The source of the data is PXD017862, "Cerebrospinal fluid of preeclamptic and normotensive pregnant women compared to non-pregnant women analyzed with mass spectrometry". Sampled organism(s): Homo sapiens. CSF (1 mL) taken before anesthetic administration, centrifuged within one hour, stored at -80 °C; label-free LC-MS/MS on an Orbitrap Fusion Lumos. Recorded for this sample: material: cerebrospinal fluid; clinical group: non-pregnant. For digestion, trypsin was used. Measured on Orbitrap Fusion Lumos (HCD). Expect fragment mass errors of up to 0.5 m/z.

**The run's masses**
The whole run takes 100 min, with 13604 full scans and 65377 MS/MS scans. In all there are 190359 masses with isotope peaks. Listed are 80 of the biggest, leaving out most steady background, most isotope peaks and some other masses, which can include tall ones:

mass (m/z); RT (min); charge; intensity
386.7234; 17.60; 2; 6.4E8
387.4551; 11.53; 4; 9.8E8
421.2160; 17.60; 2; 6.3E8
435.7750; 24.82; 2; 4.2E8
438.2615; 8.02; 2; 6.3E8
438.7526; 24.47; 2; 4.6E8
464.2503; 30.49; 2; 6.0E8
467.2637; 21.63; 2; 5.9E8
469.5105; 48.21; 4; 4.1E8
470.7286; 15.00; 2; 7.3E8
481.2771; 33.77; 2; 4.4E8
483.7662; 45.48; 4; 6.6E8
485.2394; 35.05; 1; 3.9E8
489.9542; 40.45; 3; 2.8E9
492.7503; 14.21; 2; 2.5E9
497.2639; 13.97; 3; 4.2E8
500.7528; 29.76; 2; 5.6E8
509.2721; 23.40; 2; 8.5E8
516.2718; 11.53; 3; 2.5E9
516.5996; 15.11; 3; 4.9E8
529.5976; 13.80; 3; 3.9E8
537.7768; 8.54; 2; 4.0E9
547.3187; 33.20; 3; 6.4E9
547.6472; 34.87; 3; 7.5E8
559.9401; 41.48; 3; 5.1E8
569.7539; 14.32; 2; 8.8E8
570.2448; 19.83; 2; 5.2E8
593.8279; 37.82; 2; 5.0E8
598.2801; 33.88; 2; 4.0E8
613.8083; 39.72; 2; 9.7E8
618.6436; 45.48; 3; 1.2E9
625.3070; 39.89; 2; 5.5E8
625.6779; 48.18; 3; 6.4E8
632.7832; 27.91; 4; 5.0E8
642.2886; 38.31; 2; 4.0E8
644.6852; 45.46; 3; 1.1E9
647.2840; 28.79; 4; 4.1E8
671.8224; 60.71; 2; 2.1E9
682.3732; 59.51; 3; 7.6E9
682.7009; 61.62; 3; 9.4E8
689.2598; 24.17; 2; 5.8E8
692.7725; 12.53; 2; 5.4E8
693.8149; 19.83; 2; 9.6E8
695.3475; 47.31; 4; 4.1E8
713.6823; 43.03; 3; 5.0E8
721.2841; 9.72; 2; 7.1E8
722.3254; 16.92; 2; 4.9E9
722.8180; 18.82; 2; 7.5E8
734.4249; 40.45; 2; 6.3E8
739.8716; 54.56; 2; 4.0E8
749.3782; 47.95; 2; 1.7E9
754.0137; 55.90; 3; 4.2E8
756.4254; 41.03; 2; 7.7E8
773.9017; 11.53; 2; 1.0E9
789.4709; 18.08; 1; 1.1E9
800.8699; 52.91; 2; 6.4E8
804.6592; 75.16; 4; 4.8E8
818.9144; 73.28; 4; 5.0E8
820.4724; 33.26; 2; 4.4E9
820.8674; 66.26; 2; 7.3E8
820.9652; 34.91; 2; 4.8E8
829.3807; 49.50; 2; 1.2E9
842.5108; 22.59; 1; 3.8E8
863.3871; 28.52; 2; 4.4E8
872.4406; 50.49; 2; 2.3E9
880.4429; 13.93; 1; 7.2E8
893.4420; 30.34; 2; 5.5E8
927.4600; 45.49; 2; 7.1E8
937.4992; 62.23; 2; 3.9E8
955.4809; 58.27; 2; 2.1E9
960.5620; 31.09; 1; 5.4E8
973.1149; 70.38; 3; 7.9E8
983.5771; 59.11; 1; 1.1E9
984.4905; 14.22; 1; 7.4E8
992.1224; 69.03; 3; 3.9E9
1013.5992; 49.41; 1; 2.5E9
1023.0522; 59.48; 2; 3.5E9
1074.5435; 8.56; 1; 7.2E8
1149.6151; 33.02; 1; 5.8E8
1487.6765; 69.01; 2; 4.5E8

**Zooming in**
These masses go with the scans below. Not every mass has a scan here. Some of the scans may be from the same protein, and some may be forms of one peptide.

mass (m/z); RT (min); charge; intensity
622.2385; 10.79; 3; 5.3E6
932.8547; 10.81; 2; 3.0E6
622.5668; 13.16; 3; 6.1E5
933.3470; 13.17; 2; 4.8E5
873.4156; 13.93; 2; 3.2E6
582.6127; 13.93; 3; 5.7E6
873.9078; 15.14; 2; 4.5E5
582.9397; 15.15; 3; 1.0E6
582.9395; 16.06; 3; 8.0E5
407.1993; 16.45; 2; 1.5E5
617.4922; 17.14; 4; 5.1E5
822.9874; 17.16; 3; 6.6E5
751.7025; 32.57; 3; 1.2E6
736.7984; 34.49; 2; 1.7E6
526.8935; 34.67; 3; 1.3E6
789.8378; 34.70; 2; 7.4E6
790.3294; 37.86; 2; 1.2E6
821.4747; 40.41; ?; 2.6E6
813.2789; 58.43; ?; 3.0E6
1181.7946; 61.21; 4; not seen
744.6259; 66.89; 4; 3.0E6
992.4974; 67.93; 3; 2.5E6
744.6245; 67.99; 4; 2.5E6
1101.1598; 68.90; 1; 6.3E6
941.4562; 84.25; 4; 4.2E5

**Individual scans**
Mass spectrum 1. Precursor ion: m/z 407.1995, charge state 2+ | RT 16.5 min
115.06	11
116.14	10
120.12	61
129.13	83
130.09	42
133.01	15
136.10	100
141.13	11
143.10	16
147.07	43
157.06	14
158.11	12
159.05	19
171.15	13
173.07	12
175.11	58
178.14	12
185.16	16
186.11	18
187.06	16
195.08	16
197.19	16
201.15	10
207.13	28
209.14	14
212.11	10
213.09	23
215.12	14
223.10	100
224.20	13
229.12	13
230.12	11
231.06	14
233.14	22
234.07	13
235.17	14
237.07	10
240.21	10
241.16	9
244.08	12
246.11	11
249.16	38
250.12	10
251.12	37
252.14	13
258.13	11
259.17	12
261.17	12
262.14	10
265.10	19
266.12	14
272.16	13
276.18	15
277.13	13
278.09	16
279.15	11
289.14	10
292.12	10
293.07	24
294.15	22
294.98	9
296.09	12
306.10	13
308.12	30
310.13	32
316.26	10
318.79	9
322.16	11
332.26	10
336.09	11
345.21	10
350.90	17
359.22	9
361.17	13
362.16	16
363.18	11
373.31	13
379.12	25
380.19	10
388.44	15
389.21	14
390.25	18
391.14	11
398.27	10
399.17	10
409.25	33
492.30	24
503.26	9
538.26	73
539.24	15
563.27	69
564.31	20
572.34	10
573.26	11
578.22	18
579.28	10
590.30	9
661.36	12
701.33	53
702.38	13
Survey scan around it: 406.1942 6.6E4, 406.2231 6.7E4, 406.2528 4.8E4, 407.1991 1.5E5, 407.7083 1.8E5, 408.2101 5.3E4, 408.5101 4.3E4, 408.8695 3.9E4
Rank 1: SYALCTR
Probability: 98%
Could also be: none in contention
Fragment annotation: Y immonium (136.10), y1-H2O (157.06), y1 (175.11), a2 (223.10), b2-H2O (233.14), b2 (251.12), y2-NH3 (259.17), y2 (276.18), b3 (322.16), y3-NH3 (362.16), y3 (379.12), precursor-H2O++ (398.27), y4 (492.30), b5 (538.26), b5 iso1 (539.24), y5 (563.27), y5 iso1 (564.31)

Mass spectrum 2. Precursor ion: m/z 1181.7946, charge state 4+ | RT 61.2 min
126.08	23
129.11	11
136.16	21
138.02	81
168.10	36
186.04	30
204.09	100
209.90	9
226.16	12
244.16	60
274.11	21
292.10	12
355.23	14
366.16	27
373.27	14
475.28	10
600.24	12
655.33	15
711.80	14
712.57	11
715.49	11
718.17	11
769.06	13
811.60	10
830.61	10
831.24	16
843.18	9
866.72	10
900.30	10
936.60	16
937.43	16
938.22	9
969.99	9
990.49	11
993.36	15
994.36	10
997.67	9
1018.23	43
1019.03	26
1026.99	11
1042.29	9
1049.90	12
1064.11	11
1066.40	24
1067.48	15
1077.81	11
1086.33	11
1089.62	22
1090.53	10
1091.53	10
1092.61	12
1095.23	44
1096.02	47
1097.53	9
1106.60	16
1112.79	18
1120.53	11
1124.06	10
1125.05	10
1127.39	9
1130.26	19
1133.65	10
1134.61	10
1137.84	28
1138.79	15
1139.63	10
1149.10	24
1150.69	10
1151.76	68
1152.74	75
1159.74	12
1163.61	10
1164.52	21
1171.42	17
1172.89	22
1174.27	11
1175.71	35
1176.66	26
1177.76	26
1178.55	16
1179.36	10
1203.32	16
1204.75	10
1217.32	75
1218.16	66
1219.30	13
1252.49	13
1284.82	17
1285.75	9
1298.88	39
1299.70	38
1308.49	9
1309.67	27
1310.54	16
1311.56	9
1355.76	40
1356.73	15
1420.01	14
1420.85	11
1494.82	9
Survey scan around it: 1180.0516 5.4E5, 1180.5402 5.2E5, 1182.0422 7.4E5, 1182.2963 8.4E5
Rank 1: TN[+0.9840]TFRPTMPEEVTRPN[+0.9840]YPGIMYLQSDFDLGC[+57.0215]TC[+57.0215]DDKVEPK
Probability: 50%
Could also be: TN[+0.9840]TFRPTMPEEVTRPNYPGIMYLQSDFDLGC[+57.0215]TC[+57.0215]DDKVEPK as its M+1 isotope - 25%; TNTFRPTMPEEVTRPN[+0.9840]YPGIMYLQSDFDLGC[+57.0215]TC[+57.0215]DDKVEPK as its M+1 isotope - 5%
The extra dalton could be deamidation or an isotope peak.
Fragment annotation for the first candidate: y1-H2O (129.11), Y immonium (136.16), y2-H2O (226.16), y2 (244.16), y3-H2O (355.23), y3 (373.27), y5 (600.24), y6 (715.49), b6 (718.17), y13++ or b20+++ (769.06), y7 (830.61), b16++ (937.43), y8 (990.49), y9 (1091.53), b19++ (1096.02), b20++ (1152.74), y11 (1308.49)

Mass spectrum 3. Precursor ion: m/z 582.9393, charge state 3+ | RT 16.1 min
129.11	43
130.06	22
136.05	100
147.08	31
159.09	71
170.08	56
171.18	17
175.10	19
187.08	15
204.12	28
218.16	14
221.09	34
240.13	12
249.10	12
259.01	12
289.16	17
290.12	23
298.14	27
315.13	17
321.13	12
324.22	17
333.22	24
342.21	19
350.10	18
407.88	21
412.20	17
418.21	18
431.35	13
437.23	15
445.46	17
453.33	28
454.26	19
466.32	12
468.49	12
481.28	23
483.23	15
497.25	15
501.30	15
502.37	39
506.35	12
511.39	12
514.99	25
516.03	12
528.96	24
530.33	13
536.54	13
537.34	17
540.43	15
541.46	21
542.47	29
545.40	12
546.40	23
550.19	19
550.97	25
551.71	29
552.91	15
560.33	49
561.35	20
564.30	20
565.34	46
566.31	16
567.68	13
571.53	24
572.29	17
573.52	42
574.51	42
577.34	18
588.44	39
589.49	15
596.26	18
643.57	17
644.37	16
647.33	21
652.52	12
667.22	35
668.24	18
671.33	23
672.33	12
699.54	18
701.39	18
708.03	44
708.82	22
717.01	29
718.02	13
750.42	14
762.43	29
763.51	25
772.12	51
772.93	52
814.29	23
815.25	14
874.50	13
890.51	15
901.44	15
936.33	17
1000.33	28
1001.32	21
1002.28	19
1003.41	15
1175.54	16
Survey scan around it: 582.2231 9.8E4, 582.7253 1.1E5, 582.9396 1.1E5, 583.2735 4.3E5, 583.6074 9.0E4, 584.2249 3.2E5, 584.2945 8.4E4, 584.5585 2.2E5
Rank 1: WQQQ[+0.9840]GDLQDTKENR
Probability: 50%
Could also be: WQQ[+0.9840]QGDLQDTKENR - 45%
Positional isomers that this scan does not fully resolve.
Fragment annotation for the first candidate: W immonium (159.09), y1 (175.10), y2 (289.16), b2 (315.13), y3 (418.21), y8++ (502.37), y4 (546.40), b9++ or y9-H2O++ (550.97), y10++ (588.44), y5 (647.33), y12++ (717.01), y6 (762.43), y7 (890.51), y10 (1175.54)

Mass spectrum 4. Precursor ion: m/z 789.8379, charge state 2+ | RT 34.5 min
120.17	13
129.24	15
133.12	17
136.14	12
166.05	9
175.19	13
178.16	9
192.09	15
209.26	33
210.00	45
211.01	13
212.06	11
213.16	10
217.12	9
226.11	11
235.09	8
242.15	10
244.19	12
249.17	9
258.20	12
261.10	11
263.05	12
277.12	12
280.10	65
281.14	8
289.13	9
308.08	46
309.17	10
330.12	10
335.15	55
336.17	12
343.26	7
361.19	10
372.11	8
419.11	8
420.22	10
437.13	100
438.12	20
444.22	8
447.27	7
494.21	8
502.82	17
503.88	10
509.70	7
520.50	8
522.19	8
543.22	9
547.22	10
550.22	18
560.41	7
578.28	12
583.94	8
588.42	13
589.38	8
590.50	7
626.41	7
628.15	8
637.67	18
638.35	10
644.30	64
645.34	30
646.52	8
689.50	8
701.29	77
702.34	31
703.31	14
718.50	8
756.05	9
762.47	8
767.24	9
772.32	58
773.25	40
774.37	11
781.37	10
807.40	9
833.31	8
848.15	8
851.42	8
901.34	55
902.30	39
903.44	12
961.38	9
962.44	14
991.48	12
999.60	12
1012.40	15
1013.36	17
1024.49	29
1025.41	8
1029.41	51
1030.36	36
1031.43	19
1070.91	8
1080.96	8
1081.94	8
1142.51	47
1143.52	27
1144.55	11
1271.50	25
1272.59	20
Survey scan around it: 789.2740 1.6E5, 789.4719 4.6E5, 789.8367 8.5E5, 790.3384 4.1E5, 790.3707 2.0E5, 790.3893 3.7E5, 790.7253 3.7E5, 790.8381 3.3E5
Rank 1: C[+57.0215]FELQEAGPPDC[+57.0215]R
Probability: 99%
Could also be: none in contention
Fragment annotation: F immonium (120.17), a1 (133.12), y1 (175.19), a2 (280.10), b2 (308.08), y2 (335.15), b3-H2O (419.11), b3 (437.13), b3 iso1 (438.12), a4 (522.19), y4 (547.22), b4 (550.22), y5 (644.30), y5 iso1 (645.34), y6 (701.29), y6 iso1 (702.34), y7 (772.32), b6 (807.40), y8 (901.34), y8 iso1 (902.30), y9-NH3 (1012.40), y9 (1029.41), y9 iso1 (1030.36), y10 (1142.51), y10 iso1 (1143.52), y11 (1271.50), y11 iso1 (1272.59)

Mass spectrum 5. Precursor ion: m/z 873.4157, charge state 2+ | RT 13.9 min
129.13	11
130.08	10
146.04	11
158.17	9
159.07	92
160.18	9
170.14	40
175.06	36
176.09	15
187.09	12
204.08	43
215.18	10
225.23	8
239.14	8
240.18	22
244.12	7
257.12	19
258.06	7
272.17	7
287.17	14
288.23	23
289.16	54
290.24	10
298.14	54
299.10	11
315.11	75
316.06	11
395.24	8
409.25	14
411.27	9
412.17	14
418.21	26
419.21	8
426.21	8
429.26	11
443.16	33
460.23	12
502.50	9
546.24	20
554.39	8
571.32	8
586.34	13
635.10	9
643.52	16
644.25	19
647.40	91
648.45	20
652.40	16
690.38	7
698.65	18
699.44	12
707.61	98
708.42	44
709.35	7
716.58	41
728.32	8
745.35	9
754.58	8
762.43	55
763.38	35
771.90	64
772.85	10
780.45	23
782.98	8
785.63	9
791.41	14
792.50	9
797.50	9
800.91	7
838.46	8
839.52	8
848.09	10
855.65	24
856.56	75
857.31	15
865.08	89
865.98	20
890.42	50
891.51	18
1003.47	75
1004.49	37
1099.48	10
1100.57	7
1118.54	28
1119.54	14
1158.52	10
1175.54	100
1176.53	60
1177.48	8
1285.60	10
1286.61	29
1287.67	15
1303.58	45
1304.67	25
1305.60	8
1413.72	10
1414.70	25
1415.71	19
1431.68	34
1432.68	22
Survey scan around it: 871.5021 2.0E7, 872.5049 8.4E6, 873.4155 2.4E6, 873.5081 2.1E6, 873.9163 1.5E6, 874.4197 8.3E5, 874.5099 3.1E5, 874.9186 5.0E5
Rank 1: WQQQGDLQDTKENR
Probability: 99%
Could also be: none in contention
Fragment annotation: y1 (175.06), y2-NH3 (272.17), a2 (287.17), y2 (289.16), b2-NH3 (298.14), b2 (315.11), y3 (418.21), y3 iso1 (419.21), b3-NH3 (426.21), b3 (443.16), y8++ (502.50), y4 (546.24), b4-NH3 (554.39), b4 (571.32), y5 (647.40), y5 iso1 (648.45), y11++ (652.40), y12++ (716.58), y6-NH3 (745.35), y6 (762.43), y6 iso1 (763.38), y13++ (780.45), b7-H2O (838.46), b7-NH3 (839.52), y7 (890.42), y7 iso1 (891.51), y8 (1003.47), y8 iso1 (1004.49), b9 (1099.48), y9 (1118.54), y9 iso1 (1119.54), y10-NH3 (1158.52), y10 (1175.54), y10 iso1 (1176.53), y11-H2O (1285.60), y11-NH3 (1286.61), y11-NH3 iso1 (1287.67), y11 (1303.58), y11 iso1 (1304.67), y12 (1431.68), y12 iso1 (1432.68)

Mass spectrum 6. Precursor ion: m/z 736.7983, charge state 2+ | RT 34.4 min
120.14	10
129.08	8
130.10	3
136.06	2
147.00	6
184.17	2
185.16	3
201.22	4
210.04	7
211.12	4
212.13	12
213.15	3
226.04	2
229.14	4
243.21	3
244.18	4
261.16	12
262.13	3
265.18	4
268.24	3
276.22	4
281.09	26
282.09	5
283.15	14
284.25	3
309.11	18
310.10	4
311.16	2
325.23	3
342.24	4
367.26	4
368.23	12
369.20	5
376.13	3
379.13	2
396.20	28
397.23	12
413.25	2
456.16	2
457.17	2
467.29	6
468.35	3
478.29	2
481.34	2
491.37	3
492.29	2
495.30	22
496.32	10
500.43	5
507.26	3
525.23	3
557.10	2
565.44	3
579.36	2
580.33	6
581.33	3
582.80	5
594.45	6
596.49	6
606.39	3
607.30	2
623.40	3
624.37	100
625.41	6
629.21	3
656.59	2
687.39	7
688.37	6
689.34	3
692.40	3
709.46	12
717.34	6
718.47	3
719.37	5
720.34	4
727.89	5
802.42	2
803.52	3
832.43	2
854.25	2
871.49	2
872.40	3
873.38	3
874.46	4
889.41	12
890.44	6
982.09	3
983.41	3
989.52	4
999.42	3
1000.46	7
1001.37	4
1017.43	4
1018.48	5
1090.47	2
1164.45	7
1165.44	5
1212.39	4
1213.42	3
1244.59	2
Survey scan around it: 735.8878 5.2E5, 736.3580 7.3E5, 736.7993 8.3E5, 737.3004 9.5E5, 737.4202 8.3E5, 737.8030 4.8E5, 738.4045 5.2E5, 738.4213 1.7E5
Rank 1: no confident match

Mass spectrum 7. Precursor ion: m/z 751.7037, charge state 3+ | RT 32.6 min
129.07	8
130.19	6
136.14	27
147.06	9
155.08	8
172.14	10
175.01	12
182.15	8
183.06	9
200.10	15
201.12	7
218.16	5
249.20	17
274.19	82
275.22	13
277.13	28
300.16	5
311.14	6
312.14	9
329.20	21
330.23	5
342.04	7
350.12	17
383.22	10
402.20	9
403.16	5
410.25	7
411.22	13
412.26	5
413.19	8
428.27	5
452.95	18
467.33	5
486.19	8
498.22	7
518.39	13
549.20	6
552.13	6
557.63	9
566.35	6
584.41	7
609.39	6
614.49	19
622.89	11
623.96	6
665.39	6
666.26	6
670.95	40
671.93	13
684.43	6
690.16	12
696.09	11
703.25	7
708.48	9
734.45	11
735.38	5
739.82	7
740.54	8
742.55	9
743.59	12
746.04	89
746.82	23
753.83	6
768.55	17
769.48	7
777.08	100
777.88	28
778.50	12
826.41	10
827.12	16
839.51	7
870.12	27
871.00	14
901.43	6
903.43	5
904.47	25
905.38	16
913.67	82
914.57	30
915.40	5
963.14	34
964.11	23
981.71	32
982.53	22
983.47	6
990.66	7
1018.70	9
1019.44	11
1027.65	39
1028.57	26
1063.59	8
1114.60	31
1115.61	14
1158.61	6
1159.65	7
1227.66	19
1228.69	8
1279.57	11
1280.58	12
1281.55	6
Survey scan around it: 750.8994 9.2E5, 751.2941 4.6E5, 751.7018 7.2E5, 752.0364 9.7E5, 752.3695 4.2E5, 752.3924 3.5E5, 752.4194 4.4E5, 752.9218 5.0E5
Rank 1: unassigned

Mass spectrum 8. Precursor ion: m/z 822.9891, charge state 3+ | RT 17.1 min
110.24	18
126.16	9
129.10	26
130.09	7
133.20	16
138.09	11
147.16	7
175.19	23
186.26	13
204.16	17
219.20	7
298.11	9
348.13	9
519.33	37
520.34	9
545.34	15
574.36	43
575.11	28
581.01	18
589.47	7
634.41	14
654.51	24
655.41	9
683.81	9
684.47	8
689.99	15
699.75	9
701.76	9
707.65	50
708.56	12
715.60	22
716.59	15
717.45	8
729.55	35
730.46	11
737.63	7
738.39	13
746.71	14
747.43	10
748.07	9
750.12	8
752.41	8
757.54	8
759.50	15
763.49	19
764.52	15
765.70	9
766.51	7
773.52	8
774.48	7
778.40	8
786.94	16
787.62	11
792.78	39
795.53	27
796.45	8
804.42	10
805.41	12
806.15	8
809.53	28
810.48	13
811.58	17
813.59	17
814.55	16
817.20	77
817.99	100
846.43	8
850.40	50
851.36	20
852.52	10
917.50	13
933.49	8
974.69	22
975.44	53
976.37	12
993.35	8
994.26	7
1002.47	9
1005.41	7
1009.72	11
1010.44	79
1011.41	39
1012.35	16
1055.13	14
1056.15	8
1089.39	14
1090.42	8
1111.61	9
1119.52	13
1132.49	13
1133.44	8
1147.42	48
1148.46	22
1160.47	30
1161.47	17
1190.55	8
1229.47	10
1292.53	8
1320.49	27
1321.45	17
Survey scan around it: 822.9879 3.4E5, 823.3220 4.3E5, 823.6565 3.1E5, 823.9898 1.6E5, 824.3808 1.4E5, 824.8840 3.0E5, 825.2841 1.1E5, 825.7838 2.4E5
Rank 1: C[+57.0215]GEVRN[+0.9840]EENAC[+57.0215]HC[+57.0215]SEDC[+57.0215]LAR
Probability: 85%
Could also be: none in contention
Fragment annotation: H immonium (110.24), y1 (175.19), y4 (519.33), y4 iso1 (520.34), b9++ (545.34), y9++ (574.36), b10++ (581.01), y5 (634.41), y10++ (654.51), y11++ (689.99), y17+++ (707.65), b12++ (729.55), y6 (763.49), b13++ (809.53), y13++ (811.58), precursor-H2O+++ (817.20), b7 (846.43), y7 (850.40), y7 iso1 (851.36), b15++ (917.50), y15++ (933.49), b8 (975.44), b8 iso1 (976.37), y8 (1010.44), b17++ (1055.13), b9 (1089.39), b9 iso1 (1090.42), b18++ (1111.61), y9 (1147.42), y9 iso1 (1148.46), b10 (1160.47), b10 iso1 (1161.47), b11 (1320.49), b11 iso1 (1321.45)

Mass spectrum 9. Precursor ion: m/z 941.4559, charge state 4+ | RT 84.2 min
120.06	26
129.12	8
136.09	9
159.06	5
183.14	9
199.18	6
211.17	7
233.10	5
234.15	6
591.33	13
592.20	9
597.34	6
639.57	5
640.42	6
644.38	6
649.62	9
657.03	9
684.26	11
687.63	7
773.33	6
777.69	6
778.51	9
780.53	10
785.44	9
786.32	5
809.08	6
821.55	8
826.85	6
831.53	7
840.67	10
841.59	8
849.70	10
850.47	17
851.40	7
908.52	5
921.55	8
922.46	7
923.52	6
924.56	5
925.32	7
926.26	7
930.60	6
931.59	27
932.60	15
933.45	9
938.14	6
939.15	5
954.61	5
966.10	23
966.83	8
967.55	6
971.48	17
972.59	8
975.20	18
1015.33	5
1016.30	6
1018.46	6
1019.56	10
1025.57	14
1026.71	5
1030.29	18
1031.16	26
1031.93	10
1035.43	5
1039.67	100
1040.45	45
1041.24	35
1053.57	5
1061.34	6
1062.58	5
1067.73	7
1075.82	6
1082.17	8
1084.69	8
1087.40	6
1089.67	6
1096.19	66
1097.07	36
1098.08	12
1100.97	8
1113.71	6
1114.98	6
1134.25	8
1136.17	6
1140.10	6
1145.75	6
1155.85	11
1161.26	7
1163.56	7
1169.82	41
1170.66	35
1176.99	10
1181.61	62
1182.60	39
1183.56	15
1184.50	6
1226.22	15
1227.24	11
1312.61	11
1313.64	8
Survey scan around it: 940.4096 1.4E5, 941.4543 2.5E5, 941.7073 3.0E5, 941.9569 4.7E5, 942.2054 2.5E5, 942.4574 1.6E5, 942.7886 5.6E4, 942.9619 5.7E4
Rank 1: TRYDILYHTDFESGYSEIFLMPLWTSYTVSK
Probability: 99%
Could also be: none in contention
Fragment annotation: F immonium (120.06), y1-H2O (129.12), Y immonium (136.09), W immonium (159.06), y2 (234.15), y10++ (591.33), y5 (597.34), y11++ (657.03), y6 (684.26), y7 (785.44), y7 iso1 (786.32), b13++ (821.55), b15++ or b23+++ (931.59), b16-H2O++ (966.10), y8 (971.48), y8 iso1 (972.59), b16++ (975.20), b17++ (1039.67), y9 (1084.69), b18++ (1096.19), y20++ or b19++ (1169.82), y10 (1181.61), y10 iso1 (1182.60), b20++ (1226.22), y11 (1312.61), y11 iso1 (1313.64)

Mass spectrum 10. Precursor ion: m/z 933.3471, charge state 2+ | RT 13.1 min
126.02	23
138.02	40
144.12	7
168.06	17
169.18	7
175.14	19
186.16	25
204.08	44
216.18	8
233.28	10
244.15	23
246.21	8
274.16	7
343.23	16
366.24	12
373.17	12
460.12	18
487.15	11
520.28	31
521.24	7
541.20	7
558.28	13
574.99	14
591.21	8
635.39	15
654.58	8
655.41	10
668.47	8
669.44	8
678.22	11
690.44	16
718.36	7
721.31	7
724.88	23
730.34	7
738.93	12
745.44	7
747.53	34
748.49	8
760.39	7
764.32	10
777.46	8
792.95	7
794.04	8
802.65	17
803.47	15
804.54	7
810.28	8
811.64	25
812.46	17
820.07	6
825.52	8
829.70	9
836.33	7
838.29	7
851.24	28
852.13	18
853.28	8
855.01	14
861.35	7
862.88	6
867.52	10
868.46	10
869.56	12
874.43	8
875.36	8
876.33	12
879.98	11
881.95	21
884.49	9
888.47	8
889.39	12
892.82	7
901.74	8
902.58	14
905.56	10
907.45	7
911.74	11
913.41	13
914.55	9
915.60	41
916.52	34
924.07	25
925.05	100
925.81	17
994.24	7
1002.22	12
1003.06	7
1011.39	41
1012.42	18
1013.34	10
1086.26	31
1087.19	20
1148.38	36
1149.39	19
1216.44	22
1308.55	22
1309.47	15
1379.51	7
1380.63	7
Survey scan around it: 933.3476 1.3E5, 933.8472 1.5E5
Rank 1: unidentified

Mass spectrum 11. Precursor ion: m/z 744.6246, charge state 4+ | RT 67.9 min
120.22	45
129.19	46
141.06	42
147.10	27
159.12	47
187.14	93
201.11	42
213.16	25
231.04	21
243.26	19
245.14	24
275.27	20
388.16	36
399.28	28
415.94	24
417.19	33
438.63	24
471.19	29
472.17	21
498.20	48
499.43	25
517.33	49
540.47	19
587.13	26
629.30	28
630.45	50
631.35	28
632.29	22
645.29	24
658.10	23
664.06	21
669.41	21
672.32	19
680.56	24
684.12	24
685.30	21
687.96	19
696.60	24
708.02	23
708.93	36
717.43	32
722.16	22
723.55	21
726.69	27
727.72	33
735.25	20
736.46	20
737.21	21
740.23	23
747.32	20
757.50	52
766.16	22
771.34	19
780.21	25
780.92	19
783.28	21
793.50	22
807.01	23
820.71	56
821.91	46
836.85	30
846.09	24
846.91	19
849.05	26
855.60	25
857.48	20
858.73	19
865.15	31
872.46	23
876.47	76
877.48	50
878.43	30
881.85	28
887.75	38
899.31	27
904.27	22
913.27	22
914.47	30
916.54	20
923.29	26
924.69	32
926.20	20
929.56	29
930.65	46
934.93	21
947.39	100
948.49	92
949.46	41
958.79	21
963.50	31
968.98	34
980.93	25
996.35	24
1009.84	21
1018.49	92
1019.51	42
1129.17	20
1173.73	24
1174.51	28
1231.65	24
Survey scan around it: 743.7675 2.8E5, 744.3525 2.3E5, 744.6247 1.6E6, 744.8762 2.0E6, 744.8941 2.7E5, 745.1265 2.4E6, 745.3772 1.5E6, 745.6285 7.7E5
Rank 1: ADQ[+0.9840]TVLTEDEKKELENLAAMDLELQK
Probability: 95%
Could also be: none in contention
Fragment annotation: y1 (147.10), a2 (159.12), b2 (187.14), y2 (275.27), y3 (388.16), b4 (417.19), b5-H2O (498.20), y4 (517.33), b6 (629.30), y5 (630.45), b12++ (680.56), y12++ (687.96), precursor-H2O++++ (740.23), b22+++ or y21+++ (820.71), y7 (876.47), y7 iso1 (877.48), y23+++ (887.75), b16++ (923.29), y24+++ (930.65), y8 (947.39), y25+++ (968.98), y9 (1018.49), y9 iso1 (1019.51), b21++ (1173.73), b11 (1231.65)

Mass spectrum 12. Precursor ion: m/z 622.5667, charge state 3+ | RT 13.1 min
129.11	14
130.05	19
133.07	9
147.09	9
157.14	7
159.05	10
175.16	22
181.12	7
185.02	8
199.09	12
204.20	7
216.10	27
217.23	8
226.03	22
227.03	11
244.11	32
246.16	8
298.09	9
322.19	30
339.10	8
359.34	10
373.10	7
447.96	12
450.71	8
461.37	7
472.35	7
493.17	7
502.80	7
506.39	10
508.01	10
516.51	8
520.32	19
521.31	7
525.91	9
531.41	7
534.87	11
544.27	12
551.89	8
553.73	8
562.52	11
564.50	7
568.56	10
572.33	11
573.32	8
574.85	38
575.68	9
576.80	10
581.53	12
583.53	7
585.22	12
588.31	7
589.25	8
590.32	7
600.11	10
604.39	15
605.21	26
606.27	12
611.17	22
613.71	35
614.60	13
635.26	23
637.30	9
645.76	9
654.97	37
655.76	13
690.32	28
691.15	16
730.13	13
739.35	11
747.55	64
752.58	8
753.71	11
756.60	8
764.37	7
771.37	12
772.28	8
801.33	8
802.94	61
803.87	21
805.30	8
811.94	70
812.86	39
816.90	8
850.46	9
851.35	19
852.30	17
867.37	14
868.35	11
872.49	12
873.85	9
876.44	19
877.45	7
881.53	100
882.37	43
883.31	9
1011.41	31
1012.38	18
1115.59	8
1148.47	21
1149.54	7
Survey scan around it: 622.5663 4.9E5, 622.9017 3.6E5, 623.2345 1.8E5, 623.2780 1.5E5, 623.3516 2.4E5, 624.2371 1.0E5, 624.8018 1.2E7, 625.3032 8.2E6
Rank 1: unidentified

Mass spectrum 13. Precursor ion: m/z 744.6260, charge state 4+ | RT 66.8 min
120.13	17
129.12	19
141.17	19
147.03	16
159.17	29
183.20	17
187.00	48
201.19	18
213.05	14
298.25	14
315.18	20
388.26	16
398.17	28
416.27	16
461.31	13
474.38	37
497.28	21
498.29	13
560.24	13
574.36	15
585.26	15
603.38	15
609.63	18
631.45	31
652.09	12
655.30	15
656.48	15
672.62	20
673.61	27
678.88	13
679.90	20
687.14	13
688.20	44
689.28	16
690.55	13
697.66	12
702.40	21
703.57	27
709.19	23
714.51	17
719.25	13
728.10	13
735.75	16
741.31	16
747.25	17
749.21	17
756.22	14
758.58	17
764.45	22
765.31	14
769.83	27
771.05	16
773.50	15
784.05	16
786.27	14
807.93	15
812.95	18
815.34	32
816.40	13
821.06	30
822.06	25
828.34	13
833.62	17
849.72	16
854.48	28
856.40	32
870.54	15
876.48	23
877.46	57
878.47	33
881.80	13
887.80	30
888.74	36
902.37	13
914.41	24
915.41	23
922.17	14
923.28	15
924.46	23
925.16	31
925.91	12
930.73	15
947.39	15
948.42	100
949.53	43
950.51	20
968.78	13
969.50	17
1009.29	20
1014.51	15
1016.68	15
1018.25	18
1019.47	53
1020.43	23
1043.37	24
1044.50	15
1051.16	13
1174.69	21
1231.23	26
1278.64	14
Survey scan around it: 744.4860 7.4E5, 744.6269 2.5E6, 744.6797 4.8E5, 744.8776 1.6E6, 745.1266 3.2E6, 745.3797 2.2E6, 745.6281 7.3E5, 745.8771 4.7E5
The same precursor as scan 11. A modification may sit on another residue here, which would move the fragments between the two sites. Shared peaks include scan 11's b2, y1 and y23+++.
Rank 1: ADQTVLTEDEKKELENLAAMDLELQ[+0.9840]K
Probability: 80%
Could also be: none in contention
Fragment annotation: y1 (147.03), b2 (187.00), b3 (315.18), b4-H2O (398.17), y5 (631.45), b12++ (679.90), b15-H2O++ (856.40), y7 (877.46), y7 iso1 (878.47), y23+++ (887.80), y8 (948.42), y8 iso1 (949.53), b18++ (1014.51), y9 (1019.47), y9 iso1 (1020.43), y20++ (1174.69), y21++ (1231.23)

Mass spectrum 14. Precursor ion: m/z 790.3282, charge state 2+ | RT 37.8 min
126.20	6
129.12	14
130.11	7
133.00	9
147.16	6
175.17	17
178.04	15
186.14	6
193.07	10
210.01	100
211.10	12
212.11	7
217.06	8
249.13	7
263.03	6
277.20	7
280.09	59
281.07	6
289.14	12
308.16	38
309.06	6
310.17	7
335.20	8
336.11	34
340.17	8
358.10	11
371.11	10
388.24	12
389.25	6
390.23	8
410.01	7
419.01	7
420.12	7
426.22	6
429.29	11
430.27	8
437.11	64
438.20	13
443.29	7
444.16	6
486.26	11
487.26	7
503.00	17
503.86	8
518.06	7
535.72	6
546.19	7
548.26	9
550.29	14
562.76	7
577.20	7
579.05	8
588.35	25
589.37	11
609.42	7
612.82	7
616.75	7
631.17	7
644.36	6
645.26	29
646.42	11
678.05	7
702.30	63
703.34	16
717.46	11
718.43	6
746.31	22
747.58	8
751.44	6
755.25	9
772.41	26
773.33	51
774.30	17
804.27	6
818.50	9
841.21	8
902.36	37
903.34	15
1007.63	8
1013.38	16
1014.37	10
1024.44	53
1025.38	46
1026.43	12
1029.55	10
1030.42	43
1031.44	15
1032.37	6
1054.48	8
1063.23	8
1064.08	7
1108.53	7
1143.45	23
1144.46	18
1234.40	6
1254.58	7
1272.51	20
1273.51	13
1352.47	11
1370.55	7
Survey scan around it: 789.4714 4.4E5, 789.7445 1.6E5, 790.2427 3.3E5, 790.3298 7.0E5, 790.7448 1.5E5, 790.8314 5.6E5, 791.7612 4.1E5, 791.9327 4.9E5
Rank 1: no confident match

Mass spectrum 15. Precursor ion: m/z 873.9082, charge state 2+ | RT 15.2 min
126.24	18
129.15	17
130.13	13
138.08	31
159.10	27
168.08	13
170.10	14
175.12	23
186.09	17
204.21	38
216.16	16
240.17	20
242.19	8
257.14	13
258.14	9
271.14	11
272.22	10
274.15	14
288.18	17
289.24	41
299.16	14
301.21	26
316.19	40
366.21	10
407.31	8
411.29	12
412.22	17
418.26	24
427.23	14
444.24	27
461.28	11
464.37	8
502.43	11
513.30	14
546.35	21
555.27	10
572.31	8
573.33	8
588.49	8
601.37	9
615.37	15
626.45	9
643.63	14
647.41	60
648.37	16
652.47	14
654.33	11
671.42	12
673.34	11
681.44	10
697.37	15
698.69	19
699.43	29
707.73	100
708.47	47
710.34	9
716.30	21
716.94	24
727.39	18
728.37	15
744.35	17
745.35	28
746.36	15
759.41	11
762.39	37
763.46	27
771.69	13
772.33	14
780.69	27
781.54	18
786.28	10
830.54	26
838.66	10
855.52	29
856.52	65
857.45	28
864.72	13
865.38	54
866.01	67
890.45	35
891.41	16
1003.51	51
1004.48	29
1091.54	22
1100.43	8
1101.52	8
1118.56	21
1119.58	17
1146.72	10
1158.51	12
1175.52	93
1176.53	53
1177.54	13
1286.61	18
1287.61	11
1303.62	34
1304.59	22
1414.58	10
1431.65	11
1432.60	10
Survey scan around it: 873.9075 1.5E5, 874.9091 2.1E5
Relative to scan 5, this peptide measures about 0.98 Da heavier. The peaks in common include scan 5's y7, y8, y8++, y9, y10, y11, y11++ and y12.
Rank 1: WQ[+0.9840]QQGDLQDTKENR
Probability: 98%
Could also be: none in contention
Fragment annotation: y1 (175.12), y2-H2O (271.14), a2 (288.18), y2 (289.24), b2-NH3 (299.16), b2 (316.19), y3 (418.26), b3-NH3 (427.23), b3 (444.24), y8++ (502.43), y4 (546.35), b4-NH3 (555.27), b4 (572.31), y10++ (588.49), a5 (601.37), y5 (647.41), y5 iso1 (648.37), y11++ (652.47), a6 (716.30), b6-NH3 (727.39), b6 (744.35), y6-NH3 (745.35), y6-NH3 iso1 (746.36), y6 (762.39), y7 (890.45), y7 iso1 (891.41), y8 (1003.51), y8 iso1 (1004.48), b9 (1100.43), y9 (1118.56), y9 iso1 (1119.58), y10 (1175.52), y10 iso1 (1176.53), y11-NH3 (1286.61), y11-NH3 iso1 (1287.61), y11 (1303.62), y11 iso1 (1304.59), y12 (1431.65), y12 iso1 (1432.60)

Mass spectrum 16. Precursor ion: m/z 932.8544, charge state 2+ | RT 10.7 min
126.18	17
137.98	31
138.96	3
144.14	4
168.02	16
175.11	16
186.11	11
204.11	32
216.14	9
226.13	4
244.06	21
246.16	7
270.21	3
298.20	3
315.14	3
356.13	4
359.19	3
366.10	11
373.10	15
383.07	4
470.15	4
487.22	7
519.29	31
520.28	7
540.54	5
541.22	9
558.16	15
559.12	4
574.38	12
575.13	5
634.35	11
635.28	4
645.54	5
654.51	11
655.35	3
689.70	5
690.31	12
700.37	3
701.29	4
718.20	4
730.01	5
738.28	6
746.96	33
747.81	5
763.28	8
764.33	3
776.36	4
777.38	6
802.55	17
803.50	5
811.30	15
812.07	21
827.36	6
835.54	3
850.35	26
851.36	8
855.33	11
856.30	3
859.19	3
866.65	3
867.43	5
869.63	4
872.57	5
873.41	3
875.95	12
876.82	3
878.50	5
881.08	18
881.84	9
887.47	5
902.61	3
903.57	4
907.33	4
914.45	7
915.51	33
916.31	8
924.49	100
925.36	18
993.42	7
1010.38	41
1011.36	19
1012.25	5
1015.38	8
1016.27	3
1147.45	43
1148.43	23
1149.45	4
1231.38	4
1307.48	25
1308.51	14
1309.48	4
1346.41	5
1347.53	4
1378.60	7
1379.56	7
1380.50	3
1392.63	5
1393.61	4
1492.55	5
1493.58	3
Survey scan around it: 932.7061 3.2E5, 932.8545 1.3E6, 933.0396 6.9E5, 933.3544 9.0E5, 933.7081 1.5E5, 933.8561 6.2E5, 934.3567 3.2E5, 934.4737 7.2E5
Against scan 8, this peptide measures about 602.25 Da lighter. Shared peaks include scan 8's y6, y7, y8, y9, y9++, y10++, y11++ and y13++. Moved by the same mass: scan 8's b7 to 244.06 (b2 here), b8 to 373.10 (b3 here), b9 to 487.22 (b4 here), b10 to 558.16 (b5 here), b11 to 718.20 (b6 here).
Rank 1: NEENAC[+57.0215]HC[+57.0215]SEDC[+57.0215]LAR
Probability: 99%
Could also be: none in contention
Fragment annotation: y1 (175.11), a2 (216.14), b2-H2O (226.13), b2 (244.06), y2 (246.16), b3-NH3 (356.13), y3 (359.19), b3 (373.10), b4-NH3 (470.15), b4 (487.22), y4 (519.29), y4 iso1 (520.28), b5-NH3 (541.22), b5 (558.16), b5 iso1 (559.12), y9++ (574.38), y5 (634.35), y5 iso1 (635.28), y10++ (654.51), y11++ (689.70), b6-H2O (700.37), b6-NH3 (701.29), b6 (718.20), y12++ (746.96), y6 (763.28), y6 iso1 (764.33), y13++ (811.30), y7 (850.35), y7 iso1 (851.36), b7 (855.33), b7 iso1 (856.30), y14++ (875.95), y8-NH3 (993.42), y8 (1010.38), y8 iso1 (1011.36), b8 (1015.38), b8 iso1 (1016.27), y9 (1147.45), y9 iso1 (1148.43), b10 (1231.38), y10 (1307.48), y10 iso1 (1308.51), b11 (1346.41), b11 iso1 (1347.53), y11 (1378.60), y11 iso1 (1379.56), y12 (1492.55), y12 iso1 (1493.58)

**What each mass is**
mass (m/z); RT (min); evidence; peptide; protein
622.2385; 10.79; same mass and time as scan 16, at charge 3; NEENAC[+57.0215]HC[+57.0215]SEDC[+57.0215]LAR; ENPP2
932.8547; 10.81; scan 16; NEENAC[+57.0215]HC[+57.0215]SEDC[+57.0215]LAR; ENPP2
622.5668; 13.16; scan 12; unassigned; -
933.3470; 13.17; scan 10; unassigned; -
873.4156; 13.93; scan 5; WQQQGDLQDTKENR; CHGB
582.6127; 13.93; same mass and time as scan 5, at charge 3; WQQQGDLQDTKENR; CHGB
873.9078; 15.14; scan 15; WQ[+0.9840]QQGDLQDTKENR; CHGB
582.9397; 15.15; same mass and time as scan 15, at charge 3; WQ[+0.9840]QQGDLQDTKENR; CHGB
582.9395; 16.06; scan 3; WQQQ[+0.9840]GDLQDTKENR (site uncertain); CHGB
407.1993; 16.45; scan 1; SYALCTR; RGMA (or a close relative)
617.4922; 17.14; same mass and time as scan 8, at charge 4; C[+57.0215]GEVRN[+0.9840]EENAC[+57.0215]HC[+57.0215]SEDC[+57.0215]LAR; ENPP2
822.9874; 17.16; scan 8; C[+57.0215]GEVRN[+0.9840]EENAC[+57.0215]HC[+57.0215]SEDC[+57.0215]LAR; ENPP2
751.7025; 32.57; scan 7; unassigned; -
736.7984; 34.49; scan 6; unassigned; -
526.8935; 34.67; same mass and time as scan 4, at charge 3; C[+57.0215]FELQEAGPPDC[+57.0215]R; ENPP2
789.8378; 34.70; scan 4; C[+57.0215]FELQEAGPPDC[+57.0215]R; ENPP2
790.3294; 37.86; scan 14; unassigned; -
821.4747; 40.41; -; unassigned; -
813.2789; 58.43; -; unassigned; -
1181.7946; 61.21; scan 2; TN[+0.9840]TFRPTMPEEVTRPN[+0.9840]YPGIMYLQSDFDLGC[+57.0215]TC[+57.0215]DDKVEPK (uncertain); ENPP2, if the peptide is right
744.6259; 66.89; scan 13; ADQTVLTEDEKKELENLAAMDLELQ[+0.9840]K (uncertain); CHGB, if the peptide is right
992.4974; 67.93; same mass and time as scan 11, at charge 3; ADQ[+0.9840]TVLTEDEKKELENLAAMDLELQK; CHGB
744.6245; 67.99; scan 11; ADQ[+0.9840]TVLTEDEKKELENLAAMDLELQK; CHGB
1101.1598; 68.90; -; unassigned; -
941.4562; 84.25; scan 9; TRYDILYHTDFESGYSEIFLMPLWTSYTVSK; ENPP2

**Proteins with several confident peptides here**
- Scans 3, 5, 11 and 15: 2 peptides of Secretogranin-1 (CHGB, P05060). These scans cover residues 483-496 and 643-668 of its 677 residues. Scan 13 may belong here too.
- Scans 4, 8, 9 and 16: 4 peptides of Autotaxin (ENPP2, Q13822). These scans cover residues 63-75, 108-127 and 608-638 of its 863 residues. Scan 2 may belong here too.